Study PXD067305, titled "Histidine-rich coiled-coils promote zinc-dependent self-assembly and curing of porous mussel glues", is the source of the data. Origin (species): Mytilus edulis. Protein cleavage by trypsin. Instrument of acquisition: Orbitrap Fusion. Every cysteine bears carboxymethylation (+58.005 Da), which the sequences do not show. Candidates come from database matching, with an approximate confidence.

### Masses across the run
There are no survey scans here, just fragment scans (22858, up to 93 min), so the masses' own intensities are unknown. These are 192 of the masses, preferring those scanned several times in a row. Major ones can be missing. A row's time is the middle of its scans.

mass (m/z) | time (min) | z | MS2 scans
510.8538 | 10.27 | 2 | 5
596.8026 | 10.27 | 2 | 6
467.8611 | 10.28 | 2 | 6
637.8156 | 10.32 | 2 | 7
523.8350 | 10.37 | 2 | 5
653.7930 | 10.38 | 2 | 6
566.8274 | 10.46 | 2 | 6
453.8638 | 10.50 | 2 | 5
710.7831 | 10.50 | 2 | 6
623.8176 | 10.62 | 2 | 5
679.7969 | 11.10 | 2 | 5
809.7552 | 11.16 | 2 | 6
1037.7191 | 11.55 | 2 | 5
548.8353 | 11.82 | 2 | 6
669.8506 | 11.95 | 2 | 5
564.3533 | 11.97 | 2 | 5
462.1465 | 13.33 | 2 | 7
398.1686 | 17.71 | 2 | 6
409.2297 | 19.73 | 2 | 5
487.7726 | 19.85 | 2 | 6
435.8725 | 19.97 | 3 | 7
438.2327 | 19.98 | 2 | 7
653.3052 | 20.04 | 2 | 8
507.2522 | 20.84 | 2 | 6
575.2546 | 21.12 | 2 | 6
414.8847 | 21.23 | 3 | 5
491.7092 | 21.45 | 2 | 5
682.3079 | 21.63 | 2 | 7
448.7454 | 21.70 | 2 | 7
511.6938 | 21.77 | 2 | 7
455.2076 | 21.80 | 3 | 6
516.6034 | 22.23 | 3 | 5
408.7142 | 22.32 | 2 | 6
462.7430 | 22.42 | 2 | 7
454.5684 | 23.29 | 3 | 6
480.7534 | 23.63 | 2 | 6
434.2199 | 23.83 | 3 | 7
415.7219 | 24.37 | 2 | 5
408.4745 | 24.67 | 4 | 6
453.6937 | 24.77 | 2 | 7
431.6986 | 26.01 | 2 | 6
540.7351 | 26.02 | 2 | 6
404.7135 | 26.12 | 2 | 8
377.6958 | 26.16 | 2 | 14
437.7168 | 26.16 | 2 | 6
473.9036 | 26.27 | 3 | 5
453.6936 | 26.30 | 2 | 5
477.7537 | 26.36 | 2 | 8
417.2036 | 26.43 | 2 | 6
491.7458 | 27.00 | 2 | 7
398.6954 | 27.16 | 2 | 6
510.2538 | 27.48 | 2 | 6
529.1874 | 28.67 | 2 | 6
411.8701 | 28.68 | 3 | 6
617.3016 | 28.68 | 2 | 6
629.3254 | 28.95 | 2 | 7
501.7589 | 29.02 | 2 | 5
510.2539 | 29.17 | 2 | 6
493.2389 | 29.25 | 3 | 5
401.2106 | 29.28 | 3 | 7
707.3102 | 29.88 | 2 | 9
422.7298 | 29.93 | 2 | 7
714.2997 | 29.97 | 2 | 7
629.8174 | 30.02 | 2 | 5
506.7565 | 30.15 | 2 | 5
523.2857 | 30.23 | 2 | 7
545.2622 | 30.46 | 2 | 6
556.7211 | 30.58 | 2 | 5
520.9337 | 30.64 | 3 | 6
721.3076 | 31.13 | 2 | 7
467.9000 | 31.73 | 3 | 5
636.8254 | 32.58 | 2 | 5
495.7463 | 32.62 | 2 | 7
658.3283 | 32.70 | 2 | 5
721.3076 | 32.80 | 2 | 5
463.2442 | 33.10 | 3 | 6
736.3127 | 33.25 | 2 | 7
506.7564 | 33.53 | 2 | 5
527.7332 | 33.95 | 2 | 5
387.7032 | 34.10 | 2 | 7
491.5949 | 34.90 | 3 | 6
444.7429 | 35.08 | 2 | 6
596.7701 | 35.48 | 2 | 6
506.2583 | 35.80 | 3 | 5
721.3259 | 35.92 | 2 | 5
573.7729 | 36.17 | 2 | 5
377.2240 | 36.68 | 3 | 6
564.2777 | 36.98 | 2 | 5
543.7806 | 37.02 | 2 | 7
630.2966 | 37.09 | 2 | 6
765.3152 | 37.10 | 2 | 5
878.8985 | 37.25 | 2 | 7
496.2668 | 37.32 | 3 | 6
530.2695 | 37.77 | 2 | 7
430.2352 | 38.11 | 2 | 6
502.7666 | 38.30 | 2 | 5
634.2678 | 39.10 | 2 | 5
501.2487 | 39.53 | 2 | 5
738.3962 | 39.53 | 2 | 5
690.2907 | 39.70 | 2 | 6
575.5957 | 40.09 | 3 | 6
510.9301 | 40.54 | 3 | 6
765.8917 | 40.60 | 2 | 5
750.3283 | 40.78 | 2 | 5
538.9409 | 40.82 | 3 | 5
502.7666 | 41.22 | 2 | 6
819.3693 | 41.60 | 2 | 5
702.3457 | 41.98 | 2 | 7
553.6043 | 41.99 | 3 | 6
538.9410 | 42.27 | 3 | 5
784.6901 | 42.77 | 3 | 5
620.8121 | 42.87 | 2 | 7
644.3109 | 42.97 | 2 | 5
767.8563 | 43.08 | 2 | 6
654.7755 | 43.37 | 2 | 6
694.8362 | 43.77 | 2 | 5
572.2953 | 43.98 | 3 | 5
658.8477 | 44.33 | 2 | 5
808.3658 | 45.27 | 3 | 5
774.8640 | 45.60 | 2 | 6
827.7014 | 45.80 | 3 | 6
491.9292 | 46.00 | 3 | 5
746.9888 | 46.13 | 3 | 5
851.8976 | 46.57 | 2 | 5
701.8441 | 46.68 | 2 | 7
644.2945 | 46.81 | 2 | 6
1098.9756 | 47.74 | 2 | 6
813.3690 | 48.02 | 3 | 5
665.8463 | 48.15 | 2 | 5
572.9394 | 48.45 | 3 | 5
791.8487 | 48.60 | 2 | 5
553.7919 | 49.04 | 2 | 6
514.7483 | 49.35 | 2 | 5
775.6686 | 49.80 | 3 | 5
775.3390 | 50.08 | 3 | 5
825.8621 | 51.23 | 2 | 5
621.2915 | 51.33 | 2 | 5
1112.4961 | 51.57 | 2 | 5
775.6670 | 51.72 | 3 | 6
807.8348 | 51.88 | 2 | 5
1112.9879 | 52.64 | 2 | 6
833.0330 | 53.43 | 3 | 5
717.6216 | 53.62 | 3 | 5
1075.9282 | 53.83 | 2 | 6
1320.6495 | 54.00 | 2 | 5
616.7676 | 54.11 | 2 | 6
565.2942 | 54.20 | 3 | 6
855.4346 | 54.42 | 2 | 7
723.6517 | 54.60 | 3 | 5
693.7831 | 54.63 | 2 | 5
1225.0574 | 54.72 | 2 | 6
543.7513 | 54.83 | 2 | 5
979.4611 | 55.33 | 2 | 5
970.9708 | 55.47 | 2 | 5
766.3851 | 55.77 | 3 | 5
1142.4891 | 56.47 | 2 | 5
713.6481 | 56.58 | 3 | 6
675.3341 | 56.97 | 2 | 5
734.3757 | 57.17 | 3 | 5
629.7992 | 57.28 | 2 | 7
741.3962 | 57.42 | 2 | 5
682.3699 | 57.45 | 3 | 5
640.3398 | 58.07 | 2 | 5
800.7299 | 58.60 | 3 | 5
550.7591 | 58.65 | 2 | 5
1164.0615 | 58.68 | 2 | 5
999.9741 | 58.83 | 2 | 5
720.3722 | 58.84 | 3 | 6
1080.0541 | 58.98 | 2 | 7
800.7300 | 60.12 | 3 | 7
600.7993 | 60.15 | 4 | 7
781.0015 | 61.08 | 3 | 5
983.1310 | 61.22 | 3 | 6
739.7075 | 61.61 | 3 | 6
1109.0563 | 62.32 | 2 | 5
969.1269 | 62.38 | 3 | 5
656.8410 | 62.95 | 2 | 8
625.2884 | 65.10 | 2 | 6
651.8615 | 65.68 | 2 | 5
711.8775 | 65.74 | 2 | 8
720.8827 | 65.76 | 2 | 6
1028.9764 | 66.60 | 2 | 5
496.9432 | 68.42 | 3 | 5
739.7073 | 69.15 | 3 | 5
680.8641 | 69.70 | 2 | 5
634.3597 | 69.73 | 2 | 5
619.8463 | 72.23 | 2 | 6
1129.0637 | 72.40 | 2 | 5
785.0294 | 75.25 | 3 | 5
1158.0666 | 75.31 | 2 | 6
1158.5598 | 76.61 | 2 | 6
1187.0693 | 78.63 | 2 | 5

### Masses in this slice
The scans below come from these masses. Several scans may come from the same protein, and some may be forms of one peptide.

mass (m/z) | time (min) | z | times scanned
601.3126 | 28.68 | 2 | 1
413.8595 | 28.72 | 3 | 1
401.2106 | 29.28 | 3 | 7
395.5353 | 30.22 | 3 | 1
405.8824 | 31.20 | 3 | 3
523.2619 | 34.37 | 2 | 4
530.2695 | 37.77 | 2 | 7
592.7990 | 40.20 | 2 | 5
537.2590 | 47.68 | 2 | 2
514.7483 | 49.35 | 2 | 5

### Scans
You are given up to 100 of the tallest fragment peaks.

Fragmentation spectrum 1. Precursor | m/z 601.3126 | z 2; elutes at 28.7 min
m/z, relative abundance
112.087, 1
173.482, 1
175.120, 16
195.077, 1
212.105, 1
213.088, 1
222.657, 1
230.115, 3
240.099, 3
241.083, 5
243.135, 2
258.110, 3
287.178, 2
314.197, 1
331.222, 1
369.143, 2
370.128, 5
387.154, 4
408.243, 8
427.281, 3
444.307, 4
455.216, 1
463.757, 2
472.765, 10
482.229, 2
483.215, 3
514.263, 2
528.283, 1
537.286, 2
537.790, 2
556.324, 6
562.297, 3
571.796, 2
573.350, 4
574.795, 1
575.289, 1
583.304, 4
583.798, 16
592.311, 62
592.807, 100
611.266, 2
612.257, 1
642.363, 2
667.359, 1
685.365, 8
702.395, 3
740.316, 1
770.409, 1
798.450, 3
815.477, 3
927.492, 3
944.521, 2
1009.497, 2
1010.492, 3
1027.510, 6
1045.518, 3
Matches:
1. QEELEEIRR 99%
Identified fragments: imm R-NH3 (112.09), y1 (175.12), a2 (230.12), b2-H2O (240.10), b2-NH3 (241.08), int EL (243.14), b2 (258.11), y4++ (287.18), y2-NH3 (314.20), y2 (331.22), b3-H2O (369.14), b3-NH3 (370.13), b3 (387.15), y6++ (408.24), y3-NH3 (427.28), y3 (444.31), y7-H2O++ (463.76), y7++ (472.77), b4-H2O (482.23), b4-NH3 (483.22), b8++ (514.26), y8-H2O++ (528.28), y8++ (537.29), y8++ isotope (537.79), y4-NH3 (556.32), y4 (573.35), precursor-H2O++ (592.31), precursor-NH3++ (592.81), b5-H2O (611.27), b5-NH3 (612.26), y5-NH3 (685.37), y5 (702.40), b6-H2O (740.32), y6-NH3 (798.45), y6 (815.48), y7-NH3 (927.49), y7 (944.52), b8-H2O (1009.50), b8-NH3 (1010.49), b8 (1027.51)

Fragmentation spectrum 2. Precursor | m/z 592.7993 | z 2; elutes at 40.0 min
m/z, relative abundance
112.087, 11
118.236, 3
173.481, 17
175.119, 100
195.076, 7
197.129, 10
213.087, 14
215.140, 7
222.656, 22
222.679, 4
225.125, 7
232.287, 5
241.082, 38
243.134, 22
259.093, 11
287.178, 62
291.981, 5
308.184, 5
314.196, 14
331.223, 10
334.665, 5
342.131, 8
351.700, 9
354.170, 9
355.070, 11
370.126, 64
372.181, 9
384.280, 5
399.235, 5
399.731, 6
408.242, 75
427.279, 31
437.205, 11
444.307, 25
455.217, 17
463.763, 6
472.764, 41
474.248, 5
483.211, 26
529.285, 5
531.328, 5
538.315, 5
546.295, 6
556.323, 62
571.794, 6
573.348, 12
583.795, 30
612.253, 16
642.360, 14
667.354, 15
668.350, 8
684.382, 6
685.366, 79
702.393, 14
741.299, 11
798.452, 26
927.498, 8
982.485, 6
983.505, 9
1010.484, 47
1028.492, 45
Relative to scan 1, the neutral mass is about 17.03 Da lighter. Recurring here: that scan's y1, y2, y3, y4, y4++, y5, y6++ and y7++. Shifted by that mass: that scan's b2 to 241.08, b3 to 370.13, b8 to 1010.48.
Matches:
1. [Gln->pyro-Glu]-QEELEEIRR 99%
Identified fragments: imm R-NH3 (112.09), y1 (175.12), a2 (213.09), int EL-CO (215.14), int EL-H2O (225.13), b2 (241.08), int EL (243.13), int EE (259.09), y4++ (287.18), y2-NH3 (314.20), y2 (331.22), a3 (342.13), y5++ (351.70), int EEL-H2O (354.17), b3 (370.13), int EEL (372.18), y6-H2O++ (399.24), y6-NH3++ (399.73), y6++ (408.24), y3-NH3 (427.28), y3 (444.31), a4 (455.22), y7-H2O++ (463.76), y7++ (472.76), b4 (483.21), y4-NH3 (556.32), y4 (573.35), precursor-H2O++ (583.80), b5 (612.25), y5-H2O (684.38), y5-NH3 (685.37), y5 (702.39), b6 (741.30), y6-NH3 (798.45), y7-NH3 (927.50), a8 (982.49), b8 (1010.48)

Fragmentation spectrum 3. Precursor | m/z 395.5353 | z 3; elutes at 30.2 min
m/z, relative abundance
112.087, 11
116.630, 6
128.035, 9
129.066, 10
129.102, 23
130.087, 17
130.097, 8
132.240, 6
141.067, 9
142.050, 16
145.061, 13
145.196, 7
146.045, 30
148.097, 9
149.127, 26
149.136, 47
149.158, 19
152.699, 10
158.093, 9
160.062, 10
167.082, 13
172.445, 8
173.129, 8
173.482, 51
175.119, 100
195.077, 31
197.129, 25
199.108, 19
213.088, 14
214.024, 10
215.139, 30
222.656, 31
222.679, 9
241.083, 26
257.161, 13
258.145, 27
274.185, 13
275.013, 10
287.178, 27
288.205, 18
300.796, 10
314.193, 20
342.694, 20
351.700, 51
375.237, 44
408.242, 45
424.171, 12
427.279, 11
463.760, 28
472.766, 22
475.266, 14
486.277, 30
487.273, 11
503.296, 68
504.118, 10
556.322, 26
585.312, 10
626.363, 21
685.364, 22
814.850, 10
Same neutral mass as scan 2, at another charge, but 10 min earlier. The peaks in common include that scan's b2, y1, y4++, y5++, y6++ and y7++.
Matches:
1. [Gln->pyro-Glu]-QEELEEIRR 99%
Identified fragments: imm R-NH3 (112.09), y1-NH3 (158.09), y1 (175.12), a2 (213.09), y3++ (222.66), b2 (241.08), y4++ (287.18), y2-NH3 (314.19), y5-H2O++ (342.69), y5++ (351.70), y6++ (408.24), y3-NH3 (427.28), y7-H2O++ (463.76), y7++ (472.77), y4-NH3 (556.32), y5-NH3 (685.36)

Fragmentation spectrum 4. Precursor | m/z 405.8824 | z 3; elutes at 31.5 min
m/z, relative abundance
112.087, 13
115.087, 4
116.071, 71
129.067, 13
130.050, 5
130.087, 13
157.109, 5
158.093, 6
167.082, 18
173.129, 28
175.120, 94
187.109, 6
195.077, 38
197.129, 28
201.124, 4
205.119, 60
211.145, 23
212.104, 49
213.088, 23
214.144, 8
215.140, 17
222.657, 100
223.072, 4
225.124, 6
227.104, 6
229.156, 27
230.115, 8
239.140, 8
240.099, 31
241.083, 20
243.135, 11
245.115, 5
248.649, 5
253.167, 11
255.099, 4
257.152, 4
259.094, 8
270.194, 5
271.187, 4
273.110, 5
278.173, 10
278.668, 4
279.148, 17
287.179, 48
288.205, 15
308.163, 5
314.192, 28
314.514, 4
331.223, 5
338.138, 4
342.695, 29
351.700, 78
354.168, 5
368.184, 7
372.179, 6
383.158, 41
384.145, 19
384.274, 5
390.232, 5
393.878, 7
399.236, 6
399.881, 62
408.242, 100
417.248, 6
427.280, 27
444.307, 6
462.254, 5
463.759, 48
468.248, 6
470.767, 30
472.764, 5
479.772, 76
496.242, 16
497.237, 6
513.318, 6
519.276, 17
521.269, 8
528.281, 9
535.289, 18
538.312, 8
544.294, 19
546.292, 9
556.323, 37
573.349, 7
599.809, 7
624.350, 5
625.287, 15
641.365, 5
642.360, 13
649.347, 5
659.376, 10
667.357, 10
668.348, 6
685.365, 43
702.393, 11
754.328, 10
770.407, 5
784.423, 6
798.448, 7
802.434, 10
Against scan 1, the neutral mass is about 14.01 Da heavier. Shared peaks include scan 1's y1, y2, y3, y4, y4++, y5 and y6++. Moved by the same mass, divided by the ion's charge: scan 1's b8++ to 521.27, y7++ to 479.77, y8++ to 544.29.
Matches:
1. QEE[Methyl]LEEIRR 90%
Identified fragments: imm R-NH3 (112.09), y1-H2O (157.11), y1-NH3 (158.09), y1 (175.12), y3-NH3++ (214.14), int LE-CO (215.14), y3++ (222.66), int LE-H2O (225.12), int E[Methyl]L-CO (229.16), a2 (230.12), int E[Methyl]L-H2O (239.14), b2-H2O (240.10), b2-NH3 (241.08), int LE (243.14), int EE[Methyl]-CO (245.12), int EE[Methyl]-H2O (255.10), int E[Methyl]L (257.15), int EE (259.09), int IR (270.19), int EE[Methyl] (273.11), y4-H2O++ (278.17), y4-NH3++ (278.67), y4++ (287.18), y2-NH3 (314.19), y2 (331.22), y5-H2O++ (342.70), y5++ (351.70), int LEE-H2O (354.17), int LEE (372.18), b3-H2O (383.16), b3-NH3 (384.15), y6-H2O++ (399.24), precursor-H2O+++ (399.88), y6++ (408.24), y3-NH3 (427.28), y3 (444.31), y7-H2O++ (470.77), y7++ (479.77), b4-H2O (496.24), b8++ (521.27), int EEIR (528.28), y8-H2O++ (535.29), y8++ (544.29), y4-NH3 (556.32), y4 (573.35), b5-H2O (625.29), y5-NH3 (685.37), y5 (702.39), b6-H2O (754.33), y6-NH3 (798.45)

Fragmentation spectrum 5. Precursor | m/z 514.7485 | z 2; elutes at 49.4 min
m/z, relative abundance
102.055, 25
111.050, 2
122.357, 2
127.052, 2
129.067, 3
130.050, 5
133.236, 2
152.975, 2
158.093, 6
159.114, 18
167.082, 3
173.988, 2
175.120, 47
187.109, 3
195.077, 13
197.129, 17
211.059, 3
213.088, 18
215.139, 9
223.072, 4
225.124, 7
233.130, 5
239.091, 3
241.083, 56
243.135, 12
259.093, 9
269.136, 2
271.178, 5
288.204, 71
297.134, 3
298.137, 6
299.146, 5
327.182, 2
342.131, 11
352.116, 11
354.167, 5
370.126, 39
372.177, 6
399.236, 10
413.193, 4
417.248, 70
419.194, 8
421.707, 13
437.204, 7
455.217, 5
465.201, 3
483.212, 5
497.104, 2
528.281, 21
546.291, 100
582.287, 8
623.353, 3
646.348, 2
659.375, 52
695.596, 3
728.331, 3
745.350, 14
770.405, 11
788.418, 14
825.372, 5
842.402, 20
Against scan 2, the neutral mass is about 156.10 Da lighter. Shared peaks include that scan's b2, b3, b4 and y1. Shifted by that mass: that scan's y3 to 288.20 (y2 here), y4 to 417.25 (y3 here), y5 to 546.29 (y4 here).
Matches:
1. [Gln->pyro-Glu]-QEELEEIR 99%
Identified fragments: imm E (102.06), y1-NH3 (158.09), y1 (175.12), a2 (213.09), int EL-CO (215.14), b2-H2O (223.07), int EL-H2O (225.12), b2 (241.08), int EL (243.14), int EE (259.09), y2-NH3 (271.18), y2 (288.20), a3 (342.13), b3-H2O (352.12), int EEL-H2O (354.17), b3 (370.13), int EEL (372.18), y3-H2O (399.24), y3 (417.25), a4 (455.22), b4-H2O (465.20), b4 (483.21), y4-H2O (528.28), y4 (546.29), y5 (659.38), y6-H2O (770.41), y6 (788.42)

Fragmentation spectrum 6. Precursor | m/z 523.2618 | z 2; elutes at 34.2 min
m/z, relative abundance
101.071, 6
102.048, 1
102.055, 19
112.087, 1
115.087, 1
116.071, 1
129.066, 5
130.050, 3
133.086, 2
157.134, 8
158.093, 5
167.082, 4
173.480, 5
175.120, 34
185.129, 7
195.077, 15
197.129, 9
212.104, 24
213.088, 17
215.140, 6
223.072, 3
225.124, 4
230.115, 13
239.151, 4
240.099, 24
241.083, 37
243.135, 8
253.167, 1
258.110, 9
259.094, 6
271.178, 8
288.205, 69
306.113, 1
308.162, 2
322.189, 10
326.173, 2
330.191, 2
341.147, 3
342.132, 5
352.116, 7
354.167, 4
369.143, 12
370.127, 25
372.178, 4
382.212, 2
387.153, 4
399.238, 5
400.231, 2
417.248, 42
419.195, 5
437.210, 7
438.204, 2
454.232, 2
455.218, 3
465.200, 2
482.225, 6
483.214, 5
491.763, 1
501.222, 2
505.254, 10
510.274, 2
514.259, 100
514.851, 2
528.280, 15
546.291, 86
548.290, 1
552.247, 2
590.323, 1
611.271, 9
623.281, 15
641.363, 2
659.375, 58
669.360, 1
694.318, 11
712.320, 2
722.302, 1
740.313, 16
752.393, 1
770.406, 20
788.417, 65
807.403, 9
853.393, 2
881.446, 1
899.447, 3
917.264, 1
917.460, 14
Relative to scan 5, the neutral mass is about 17.03 Da heavier. Recurring here: that scan's y1, y2, y3, y4, y5 and y6. Shifted by that mass: that scan's b2 to 258.11, b3 to 387.15.
Matches:
1. QEELEEIR 99%
Identified fragments: a1 (101.07), imm E (102.06), imm R-NH3 (112.09), y1-NH3 (158.09), y1 (175.12), int EL-CO (215.14), int EL-H2O (225.12), a2 (230.12), b2-H2O (240.10), b2-NH3 (241.08), int EL (243.14), b2 (258.11), int EE (259.09), y2-NH3 (271.18), y2 (288.21), y5++ (330.19), int EEL-H2O (354.17), b3-H2O (369.14), b3-NH3 (370.13), int EEL (372.18), b3 (387.15), y3-H2O (399.24), y3 (417.25), b4-H2O (482.23), b4-NH3 (483.21), int EELE (501.22), precursor-H2O++ (514.26), y4-H2O (528.28), y4 (546.29), b5-H2O (611.27), y5-H2O (641.36), y5 (659.38), b6-H2O (740.31), y6-H2O (770.41), y6 (788.42), b7-H2O (853.39), y7-H2O (899.45), y7 (917.46)

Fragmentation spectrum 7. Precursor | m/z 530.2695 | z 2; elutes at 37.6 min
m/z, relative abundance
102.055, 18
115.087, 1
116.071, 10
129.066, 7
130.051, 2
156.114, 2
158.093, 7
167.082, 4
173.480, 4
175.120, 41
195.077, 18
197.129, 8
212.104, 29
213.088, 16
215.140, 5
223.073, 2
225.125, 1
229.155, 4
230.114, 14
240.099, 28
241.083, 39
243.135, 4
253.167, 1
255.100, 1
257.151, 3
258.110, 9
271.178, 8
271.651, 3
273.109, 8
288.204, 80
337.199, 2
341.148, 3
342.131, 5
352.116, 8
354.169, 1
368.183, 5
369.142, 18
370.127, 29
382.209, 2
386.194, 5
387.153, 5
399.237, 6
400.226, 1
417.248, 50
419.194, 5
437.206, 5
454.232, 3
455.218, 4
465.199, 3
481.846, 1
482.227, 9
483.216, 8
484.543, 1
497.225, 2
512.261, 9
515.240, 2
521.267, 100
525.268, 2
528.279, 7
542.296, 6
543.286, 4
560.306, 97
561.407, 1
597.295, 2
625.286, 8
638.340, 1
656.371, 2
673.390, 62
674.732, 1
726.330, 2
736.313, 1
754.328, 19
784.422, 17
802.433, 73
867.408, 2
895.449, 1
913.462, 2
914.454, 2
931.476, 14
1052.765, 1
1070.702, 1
Against scan 6, this peptide measures about 14.02 Da heavier. Recurring here: that scan's b2, b3, y1, y2 and y3. Shifted by that mass, divided by the ion's charge: scan 6's y4 to 560.31, y5 to 673.39, y5++ to 337.20, y6 to 802.43, y7 to 931.48.
Matches:
1. QEELE[Methyl]EIR 90%
Identified fragments: imm E (102.06), y1-NH3 (158.09), y1 (175.12), int EL-CO (215.14), int EL-H2O (225.13), int LE[Methyl]-CO (229.16), a2 (230.11), b2-H2O (240.10), b2-NH3 (241.08), int EL (243.14), int E[Methyl]E-H2O (255.10), int LE[Methyl] (257.15), b2 (258.11), y2-NH3 (271.18), y4-H2O++ (271.65), int E[Methyl]E (273.11), y2 (288.20), y5++ (337.20), int ELE[Methyl]-H2O (368.18), b3-H2O (369.14), b3-NH3 (370.13), int ELE[Methyl] (386.19), b3 (387.15), y3-H2O (399.24), y3 (417.25), b4-H2O (482.23), b4-NH3 (483.22), int EELE[Methyl] (515.24), precursor-H2O++ (521.27), y4-H2O (542.30), y4 (560.31), b5-H2O (625.29), y5-NH3 (656.37), y5 (673.39), b6-H2O (754.33), y6-H2O (784.42), y6 (802.43), b7-H2O (867.41), y7-H2O (913.46), y7-NH3 (914.45), y7 (931.48)

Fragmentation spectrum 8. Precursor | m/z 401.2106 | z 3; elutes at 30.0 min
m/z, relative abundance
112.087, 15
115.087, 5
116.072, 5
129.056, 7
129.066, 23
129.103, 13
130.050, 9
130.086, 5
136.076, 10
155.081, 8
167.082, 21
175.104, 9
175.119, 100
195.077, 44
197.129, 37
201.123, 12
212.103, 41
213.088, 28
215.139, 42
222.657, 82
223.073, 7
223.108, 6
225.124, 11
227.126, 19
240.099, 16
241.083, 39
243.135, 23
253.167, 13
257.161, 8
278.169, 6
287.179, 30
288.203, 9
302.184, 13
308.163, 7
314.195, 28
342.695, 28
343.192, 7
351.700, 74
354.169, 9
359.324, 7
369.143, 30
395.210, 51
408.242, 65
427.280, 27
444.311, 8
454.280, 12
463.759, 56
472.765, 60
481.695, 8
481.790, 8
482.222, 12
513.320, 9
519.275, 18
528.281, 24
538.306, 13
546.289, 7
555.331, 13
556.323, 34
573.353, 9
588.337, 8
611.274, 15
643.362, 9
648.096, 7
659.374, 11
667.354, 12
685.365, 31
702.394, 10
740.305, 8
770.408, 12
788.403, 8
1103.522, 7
Same neutral mass as scan 1, in a different charge state. Shared peaks include scan 1's y1, y3, y4, y4++, y5, y6++ and y7++.
Matches:
1. QEELEEIRR 99%
Identified fragments: imm R-NH3 (112.09), y1 (175.12), int EL-CO (215.14), y3++ (222.66), int EL-H2O (225.12), b2-H2O (240.10), b2-NH3 (241.08), int EL (243.14), y4-H2O++ (278.17), y4++ (287.18), y2-NH3 (314.20), y5-H2O++ (342.70), y5++ (351.70), b3-H2O (369.14), precursor-H2O+++ (395.21), y6++ (408.24), y3-NH3 (427.28), y3 (444.31), y7-H2O++ (463.76), y7++ (472.77), b4-H2O (482.22), y8-H2O++ (528.28), y4-NH3 (556.32), y4 (573.35), b5-H2O (611.27), y5-NH3 (685.37), y5 (702.39), b6-H2O (740.31)

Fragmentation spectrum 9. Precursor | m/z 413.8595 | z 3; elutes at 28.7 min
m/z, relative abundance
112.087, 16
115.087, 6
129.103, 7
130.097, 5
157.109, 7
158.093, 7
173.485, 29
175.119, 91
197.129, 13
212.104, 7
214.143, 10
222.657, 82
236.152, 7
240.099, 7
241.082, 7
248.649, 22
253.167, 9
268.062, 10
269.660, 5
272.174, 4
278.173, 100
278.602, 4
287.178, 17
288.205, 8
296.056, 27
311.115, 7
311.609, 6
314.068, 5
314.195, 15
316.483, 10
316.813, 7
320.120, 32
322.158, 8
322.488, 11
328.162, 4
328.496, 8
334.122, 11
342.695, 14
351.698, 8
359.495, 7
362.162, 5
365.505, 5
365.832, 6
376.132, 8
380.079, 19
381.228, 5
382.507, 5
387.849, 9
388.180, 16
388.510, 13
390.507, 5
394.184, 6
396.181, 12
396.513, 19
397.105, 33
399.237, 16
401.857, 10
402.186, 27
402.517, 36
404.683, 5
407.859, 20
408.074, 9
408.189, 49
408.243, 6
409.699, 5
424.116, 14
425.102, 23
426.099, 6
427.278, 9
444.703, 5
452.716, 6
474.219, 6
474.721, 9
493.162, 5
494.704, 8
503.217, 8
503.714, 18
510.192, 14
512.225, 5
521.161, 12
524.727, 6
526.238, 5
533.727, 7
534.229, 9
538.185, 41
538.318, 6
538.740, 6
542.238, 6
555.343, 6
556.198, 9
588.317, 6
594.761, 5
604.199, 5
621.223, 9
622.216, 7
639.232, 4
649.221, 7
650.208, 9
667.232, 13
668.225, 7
Against scan 1, this peptide measures about 37.95 Da heavier. Shared peaks include scan 1's y1, y4++ and y6++. Moved by the same mass: scan 1's b2 to 296.06, b3 to 425.10.
Matches:
1. QEELEEIRR, carrying a calcium ion in place of two protons (+37.947 Da) at an undetermined site 90%
Identified fragments: imm R-NH3 (112.09), y1-H2O (157.11), y1-NH3 (158.09), y1 (175.12), y3-NH3++ (214.14), y3++ (222.66), a2 (268.06), y4-H2O++ (278.17), y4++ (287.18), b2 (296.06), y2-NH3 (314.20), y5-H2O++ (342.70), y5++ (351.70), a3 (397.11), y6-H2O++ (399.24), precursor-H2O+++ (407.86), b3-NH3 (408.07), precursor-NH3+++ (408.19), y6++ (408.24), b3 (425.10), y3-NH3 (427.28), a4 (510.19), b4-NH3 (521.16), b4 (538.19), y4-H2O (555.34), a5 (639.23), b5-H2O (649.22), b5-NH3 (650.21), b5 (667.23)

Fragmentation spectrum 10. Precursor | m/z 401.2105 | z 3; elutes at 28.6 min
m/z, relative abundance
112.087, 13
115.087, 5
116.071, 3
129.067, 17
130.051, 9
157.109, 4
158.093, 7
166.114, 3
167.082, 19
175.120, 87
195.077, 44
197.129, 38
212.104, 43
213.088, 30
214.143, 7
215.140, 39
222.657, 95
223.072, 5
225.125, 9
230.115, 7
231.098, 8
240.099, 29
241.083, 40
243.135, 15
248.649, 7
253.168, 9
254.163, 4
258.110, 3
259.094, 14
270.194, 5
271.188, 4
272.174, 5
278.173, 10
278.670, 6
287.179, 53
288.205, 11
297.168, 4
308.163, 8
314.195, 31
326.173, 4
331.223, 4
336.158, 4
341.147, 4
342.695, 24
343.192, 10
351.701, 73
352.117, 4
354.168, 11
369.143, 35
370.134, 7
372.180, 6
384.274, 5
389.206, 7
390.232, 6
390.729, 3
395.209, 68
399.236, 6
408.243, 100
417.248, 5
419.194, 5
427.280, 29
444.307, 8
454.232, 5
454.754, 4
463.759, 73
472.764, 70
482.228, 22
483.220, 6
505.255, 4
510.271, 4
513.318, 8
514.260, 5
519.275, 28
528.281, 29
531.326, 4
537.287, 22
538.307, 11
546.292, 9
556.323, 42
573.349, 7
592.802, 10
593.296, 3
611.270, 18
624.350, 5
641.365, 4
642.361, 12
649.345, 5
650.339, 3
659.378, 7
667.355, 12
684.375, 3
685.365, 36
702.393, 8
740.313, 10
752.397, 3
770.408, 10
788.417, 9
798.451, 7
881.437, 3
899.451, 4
The same precursor as scan 8. Shared peaks include scan 8's y3, y3++, y4, y4++, y5, y5++, y6++ and y7++.
Matches:
1. QEELEEIRR 99%
Identified fragments: imm R-NH3 (112.09), y1-H2O (157.11), y1-NH3 (158.09), y2++ (166.11), y1 (175.12), y3-NH3++ (214.14), int EL-CO (215.14), y3++ (222.66), int EL-H2O (225.13), a2 (230.12), int EE-CO (231.10), b2-H2O (240.10), b2-NH3 (241.08), int EL (243.14), b2 (258.11), int EE (259.09), int IR (270.19), y4-H2O++ (278.17), y4++ (287.18), y2-NH3 (314.20), y2 (331.22), y5-H2O++ (342.70), y5++ (351.70), int EEL-H2O (354.17), b3-H2O (369.14), int EEL (372.18), precursor-H2O+++ (395.21), y6-H2O++ (399.24), y6++ (408.24), y3-NH3 (427.28), y3 (444.31), y7-H2O++ (463.76), y7++ (472.76), b4-H2O (482.23), b8-H2O++ (505.26), b8++ (514.26), y8-H2O++ (528.28), y8++ (537.29), y4-NH3 (556.32), y4 (573.35), b5-H2O (611.27), y5-NH3 (685.37), y5 (702.39), b6-H2O (740.31), y6-NH3 (798.45)

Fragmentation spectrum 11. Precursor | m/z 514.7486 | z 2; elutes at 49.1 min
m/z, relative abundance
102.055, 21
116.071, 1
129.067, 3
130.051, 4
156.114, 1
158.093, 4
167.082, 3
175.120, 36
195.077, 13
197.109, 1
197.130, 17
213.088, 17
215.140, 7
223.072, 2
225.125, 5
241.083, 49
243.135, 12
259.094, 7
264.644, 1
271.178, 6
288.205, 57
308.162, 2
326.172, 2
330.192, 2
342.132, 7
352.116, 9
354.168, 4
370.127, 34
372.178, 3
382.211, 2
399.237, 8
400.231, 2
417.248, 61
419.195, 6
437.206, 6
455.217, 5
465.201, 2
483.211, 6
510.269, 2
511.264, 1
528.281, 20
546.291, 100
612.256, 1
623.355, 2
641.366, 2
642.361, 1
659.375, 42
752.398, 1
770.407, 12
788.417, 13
Same precursor as scan 5 and at about the same time. The peaks in common include scan 5's b3, b4, y1, y2, y3, y4, y5 and y6.
Matches:
1. [Gln->pyro-Glu]-QEELEEIR 99%
Identified fragments: imm E (102.06), y1-NH3 (158.09), y1 (175.12), a2 (213.09), int EL-CO (215.14), b2-H2O (223.07), int EL-H2O (225.13), b2 (241.08), int EL (243.14), int EE (259.09), y4-H2O++ (264.64), y2-NH3 (271.18), y2 (288.21), y5++ (330.19), a3 (342.13), b3-H2O (352.12), int EEL-H2O (354.17), b3 (370.13), int EEL (372.18), y3-H2O (399.24), y3 (417.25), a4 (455.22), b4-H2O (465.20), b4 (483.21), y4-H2O (528.28), y4 (546.29), b5 (612.26), y5-H2O (641.37), y5 (659.38), y6-H2O (770.41), y6 (788.42)

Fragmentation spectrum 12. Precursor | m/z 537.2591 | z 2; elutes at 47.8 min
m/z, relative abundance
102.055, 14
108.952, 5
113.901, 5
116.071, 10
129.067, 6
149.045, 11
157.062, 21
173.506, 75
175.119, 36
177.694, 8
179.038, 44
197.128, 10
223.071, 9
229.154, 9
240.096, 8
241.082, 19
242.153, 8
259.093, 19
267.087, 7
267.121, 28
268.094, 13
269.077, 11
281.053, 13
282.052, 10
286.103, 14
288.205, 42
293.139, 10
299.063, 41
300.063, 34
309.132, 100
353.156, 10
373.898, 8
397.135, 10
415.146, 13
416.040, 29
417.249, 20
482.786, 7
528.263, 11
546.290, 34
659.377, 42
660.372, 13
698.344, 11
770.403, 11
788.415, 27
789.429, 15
Against scan 6, the neutral mass is about 27.99 Da heavier. Shared peaks include scan 6's y1, y2, y3, y4, y5 and y6. Moved by the same mass: that scan's b2 to 286.10, b3 to 415.15.
Matches:
1. [Formyl]-QEELEEIR 85%
Identified fragments: imm E (102.06), a1 (129.07), b1 (157.06), y1 (175.12), b2-H2O (268.09), b2-NH3 (269.08), b2 (286.10), y2 (288.21), b3-H2O (397.14), b3 (415.15), y3 (417.25), precursor-H2O++ (528.26), y4 (546.29), y5 (659.38), y6-H2O (770.40), y6 (788.42)

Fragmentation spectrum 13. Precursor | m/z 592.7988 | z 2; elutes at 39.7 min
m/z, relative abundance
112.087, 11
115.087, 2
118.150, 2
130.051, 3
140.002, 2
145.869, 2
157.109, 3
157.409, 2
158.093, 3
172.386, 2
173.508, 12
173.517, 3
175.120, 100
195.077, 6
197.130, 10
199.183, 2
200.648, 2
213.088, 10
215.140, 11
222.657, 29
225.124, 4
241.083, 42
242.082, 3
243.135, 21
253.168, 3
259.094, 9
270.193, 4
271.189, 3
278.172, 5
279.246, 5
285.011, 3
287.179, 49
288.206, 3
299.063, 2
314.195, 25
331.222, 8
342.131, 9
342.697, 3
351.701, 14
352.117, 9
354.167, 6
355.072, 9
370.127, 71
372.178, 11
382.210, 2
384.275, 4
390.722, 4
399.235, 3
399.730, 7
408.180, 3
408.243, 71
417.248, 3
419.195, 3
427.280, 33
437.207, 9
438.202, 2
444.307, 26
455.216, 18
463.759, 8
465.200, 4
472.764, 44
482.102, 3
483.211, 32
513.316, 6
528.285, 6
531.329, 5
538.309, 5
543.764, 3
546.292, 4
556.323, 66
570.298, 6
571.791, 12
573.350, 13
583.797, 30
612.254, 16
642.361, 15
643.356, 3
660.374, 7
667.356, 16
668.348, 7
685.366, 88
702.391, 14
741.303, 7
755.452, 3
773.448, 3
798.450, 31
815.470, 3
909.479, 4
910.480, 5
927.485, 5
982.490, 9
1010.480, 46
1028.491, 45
Same precursor as scan 2 and at about the same time. Recurring here: scan 2's y2, y3, y4, y4++, y5, y5++, y6++ and y7++.
Matches:
1. [Gln->pyro-Glu]-QEELEEIRR 99%
Identified fragments: imm R-NH3 (112.09), y1-H2O (157.11), y1-NH3 (158.09), y1 (175.12), a2 (213.09), int EL-CO (215.14), int EL-H2O (225.12), b2 (241.08), int EL (243.14), int EE (259.09), int IR (270.19), y4-H2O++ (278.17), y4++ (287.18), y2-NH3 (314.20), y2 (331.22), a3 (342.13), y5-H2O++ (342.70), y5++ (351.70), b3-H2O (352.12), int EEL-H2O (354.17), b3 (370.13), int EEL (372.18), y6-H2O++ (399.24), y6-NH3++ (399.73), y6++ (408.24), y3-NH3 (427.28), y3 (444.31), a4 (455.22), y7-H2O++ (463.76), b4-H2O (465.20), y7++ (472.76), b4 (483.21), y8-H2O++ (528.29), y4-NH3 (556.32), y4 (573.35), precursor-H2O++ (583.80), b5 (612.25), y5-NH3 (685.37), y5 (702.39), b6 (741.30), y6-NH3 (798.45), a8 (982.49), b8 (1010.48)

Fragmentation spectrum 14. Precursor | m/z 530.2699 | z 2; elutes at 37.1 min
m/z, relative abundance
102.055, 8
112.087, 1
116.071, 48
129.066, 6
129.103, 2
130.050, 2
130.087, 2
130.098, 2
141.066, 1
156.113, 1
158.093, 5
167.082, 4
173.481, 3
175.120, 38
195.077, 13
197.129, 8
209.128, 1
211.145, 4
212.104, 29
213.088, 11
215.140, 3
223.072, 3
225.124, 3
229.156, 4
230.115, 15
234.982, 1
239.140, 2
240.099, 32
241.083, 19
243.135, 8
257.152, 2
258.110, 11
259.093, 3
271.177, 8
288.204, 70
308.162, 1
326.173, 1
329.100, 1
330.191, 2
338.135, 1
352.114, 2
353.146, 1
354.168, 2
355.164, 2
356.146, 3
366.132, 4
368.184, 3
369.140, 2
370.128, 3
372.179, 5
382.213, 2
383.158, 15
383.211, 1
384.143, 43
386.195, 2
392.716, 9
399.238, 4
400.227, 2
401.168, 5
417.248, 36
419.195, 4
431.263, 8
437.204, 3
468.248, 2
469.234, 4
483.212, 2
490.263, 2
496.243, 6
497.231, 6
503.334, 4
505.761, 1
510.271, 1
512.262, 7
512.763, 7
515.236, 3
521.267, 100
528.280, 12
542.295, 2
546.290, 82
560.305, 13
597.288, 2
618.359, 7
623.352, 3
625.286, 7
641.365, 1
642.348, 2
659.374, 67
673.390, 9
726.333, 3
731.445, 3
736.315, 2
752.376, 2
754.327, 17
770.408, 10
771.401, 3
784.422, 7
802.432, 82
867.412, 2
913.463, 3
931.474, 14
The same precursor as scan 7 and at about the same time. A modification may sit on another residue here, which would move the fragments between the two sites. Recurring here: scan 7's b2, y1, y2, y3, y6 and y7.
Matches:
1. QEE[Methyl]LEEIR 90%
Identified fragments: imm E (102.06), imm R-NH3 (112.09), y1-NH3 (158.09), y1 (175.12), int LE-CO (215.14), int LE-H2O (225.12), int E[Methyl]L-CO (229.16), a2 (230.12), int E[Methyl]L-H2O (239.14), b2-H2O (240.10), b2-NH3 (241.08), int LE (243.14), int E[Methyl]L (257.15), b2 (258.11), int EE (259.09), y2-NH3 (271.18), y2 (288.20), y5++ (330.19), int LEE-H2O (354.17), int EE[Methyl]L-H2O (368.18), int LEE (372.18), b3-H2O (383.16), b3-NH3 (384.14), int EE[Methyl]L (386.20), y6-H2O++ (392.72), y3-H2O (399.24), b3 (401.17), y3 (417.25), b4-H2O (496.24), b4-NH3 (497.23), int EE[Methyl]LE (515.24), precursor-H2O++ (521.27), y4-H2O (528.28), y4 (546.29), b5-H2O (625.29), y5-H2O (641.37), y5-NH3 (642.35), y5 (659.37), b6-H2O (754.33), y6-H2O (784.42), y6 (802.43), b7-H2O (867.41), y7-H2O (913.46), y7 (931.47)

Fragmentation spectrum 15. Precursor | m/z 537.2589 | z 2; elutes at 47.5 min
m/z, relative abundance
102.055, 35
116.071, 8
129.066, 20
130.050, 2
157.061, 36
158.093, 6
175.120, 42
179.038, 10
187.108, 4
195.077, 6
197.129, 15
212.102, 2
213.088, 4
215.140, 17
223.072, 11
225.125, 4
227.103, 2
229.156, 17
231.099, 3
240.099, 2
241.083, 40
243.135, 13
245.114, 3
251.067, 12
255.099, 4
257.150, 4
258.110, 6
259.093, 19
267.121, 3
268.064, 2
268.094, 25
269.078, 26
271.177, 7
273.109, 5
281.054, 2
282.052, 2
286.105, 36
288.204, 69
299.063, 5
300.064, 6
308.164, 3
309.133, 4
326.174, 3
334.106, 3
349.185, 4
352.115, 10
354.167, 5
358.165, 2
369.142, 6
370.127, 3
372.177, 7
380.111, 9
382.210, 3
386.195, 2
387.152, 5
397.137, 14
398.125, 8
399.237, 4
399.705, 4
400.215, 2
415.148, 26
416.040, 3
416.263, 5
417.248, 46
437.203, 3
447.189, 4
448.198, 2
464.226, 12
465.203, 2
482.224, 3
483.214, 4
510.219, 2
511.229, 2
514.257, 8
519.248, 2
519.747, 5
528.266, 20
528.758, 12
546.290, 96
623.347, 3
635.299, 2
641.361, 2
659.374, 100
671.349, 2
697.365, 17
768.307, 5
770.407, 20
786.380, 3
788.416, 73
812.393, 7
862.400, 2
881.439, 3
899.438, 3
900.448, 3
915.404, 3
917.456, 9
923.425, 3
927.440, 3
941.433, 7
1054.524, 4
The same precursor as scan 12 and at about the same time. The peaks in common include scan 12's b2, b3, y1, y2, y3, y4, y5 and y6.
Matches:
1. [Formyl]-QEELEEIR 85%
Identified fragments: imm E (102.06), a1 (129.07), b1 (157.06), y1-NH3 (158.09), y1 (175.12), int EL-CO (215.14), int EL-H2O (225.13), int EE-CO (231.10), int EE-H2O (241.08), int EL (243.14), a2 (258.11), int EE (259.09), b2-H2O (268.09), b2-NH3 (269.08), y2-NH3 (271.18), b2 (286.11), y2 (288.20), int EEL-H2O (354.17), int EEL (372.18), y6-NH3++ (386.20), a3 (387.15), b3-H2O (397.14), b3-NH3 (398.13), y3-H2O (399.24), b3 (415.15), y3 (417.25), b4-H2O (510.22), y4 (546.29), y5-H2O (641.36), y5 (659.37), b6-H2O (768.31), y6-H2O (770.41), y6 (788.42), y7 (917.46)

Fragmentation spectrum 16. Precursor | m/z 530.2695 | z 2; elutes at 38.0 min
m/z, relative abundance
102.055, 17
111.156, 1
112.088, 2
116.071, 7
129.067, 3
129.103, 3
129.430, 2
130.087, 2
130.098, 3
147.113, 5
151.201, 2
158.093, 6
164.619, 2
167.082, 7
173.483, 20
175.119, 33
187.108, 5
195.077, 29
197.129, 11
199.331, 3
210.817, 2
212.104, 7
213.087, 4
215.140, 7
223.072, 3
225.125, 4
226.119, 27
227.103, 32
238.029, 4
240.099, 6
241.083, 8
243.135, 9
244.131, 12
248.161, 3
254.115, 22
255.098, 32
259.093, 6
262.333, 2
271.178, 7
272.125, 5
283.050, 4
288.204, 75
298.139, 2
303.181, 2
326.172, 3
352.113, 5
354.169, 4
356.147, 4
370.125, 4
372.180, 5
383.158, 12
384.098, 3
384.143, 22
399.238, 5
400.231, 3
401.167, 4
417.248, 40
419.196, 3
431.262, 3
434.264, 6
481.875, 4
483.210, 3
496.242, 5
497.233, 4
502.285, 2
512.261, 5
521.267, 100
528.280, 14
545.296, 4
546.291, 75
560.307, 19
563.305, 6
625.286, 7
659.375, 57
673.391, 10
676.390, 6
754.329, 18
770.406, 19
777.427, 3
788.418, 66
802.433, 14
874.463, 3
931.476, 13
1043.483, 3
Same precursor as scan 7 and at about the same time. A modification may sit on another residue here, which would move the fragments between the two sites. Shared peaks include scan 7's y1, y2, y3 and y7.
Matches:
1. QE[Methyl]ELEEIR 90%
Identified fragments: imm E (102.06), imm R-NH3 (112.09), y1-NH3 (158.09), y1 (175.12), int EL-CO (215.14), int EL-H2O (225.13), int EE-H2O (241.08), int EL (243.14), a2 (244.13), b2-H2O (254.12), b2-NH3 (255.10), int EE (259.09), y2-NH3 (271.18), b2 (272.13), y2 (288.20), int ELE-H2O (354.17), int ELE (372.18), b3-H2O (383.16), b3-NH3 (384.14), y3-H2O (399.24), b3 (401.17), y3 (417.25), b4-H2O (496.24), precursor-H2O++ (521.27), y4-H2O (528.28), y4 (546.29), b5-H2O (625.29), y5 (659.38), b6-H2O (754.33), y6-H2O (770.41), y6 (788.42), y7 (931.48)

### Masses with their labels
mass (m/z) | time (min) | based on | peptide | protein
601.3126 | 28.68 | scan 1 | QEELEEIRR | Paramyosin (A0A8S3RM96)
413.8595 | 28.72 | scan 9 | QEELEEIRR with a calcium ion in place of two protons (+37.947 Da) (unlocalised) | Paramyosin (A0A8S3RM96)
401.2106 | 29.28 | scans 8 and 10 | QEELEEIRR | Paramyosin (A0A8S3RM96)
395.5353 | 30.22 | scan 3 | [Gln->pyro-Glu]-QEELEEIRR | Paramyosin (A0A8S3RM96)
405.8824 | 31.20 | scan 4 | QEE[Methyl]LEEIRR | Paramyosin (A0A8S3RM96)
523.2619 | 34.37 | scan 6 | QEELEEIR | Paramyosin (A0A8S3RM96)
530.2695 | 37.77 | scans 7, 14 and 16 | QEE[Methyl]LEEIR | Paramyosin (A0A8S3RM96)
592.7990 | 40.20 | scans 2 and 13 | [Gln->pyro-Glu]-QEELEEIRR | Paramyosin (A0A8S3RM96)
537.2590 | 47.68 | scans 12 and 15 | [Formyl]-QEELEEIR | Paramyosin (A0A8S3RM96)
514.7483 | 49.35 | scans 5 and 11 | [Gln->pyro-Glu]-QEELEEIR | Paramyosin (A0A8S3RM96)

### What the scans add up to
- Scans 1, 2, 3, 4, 5, 6, 7, 8, 9, 10, 11, 12, 13, 14, 15 and 16: 2 peptides of Paramyosin (MEDL_24660, A0A8S3RM96). These scans cover residues 309-317 of its 869 residues.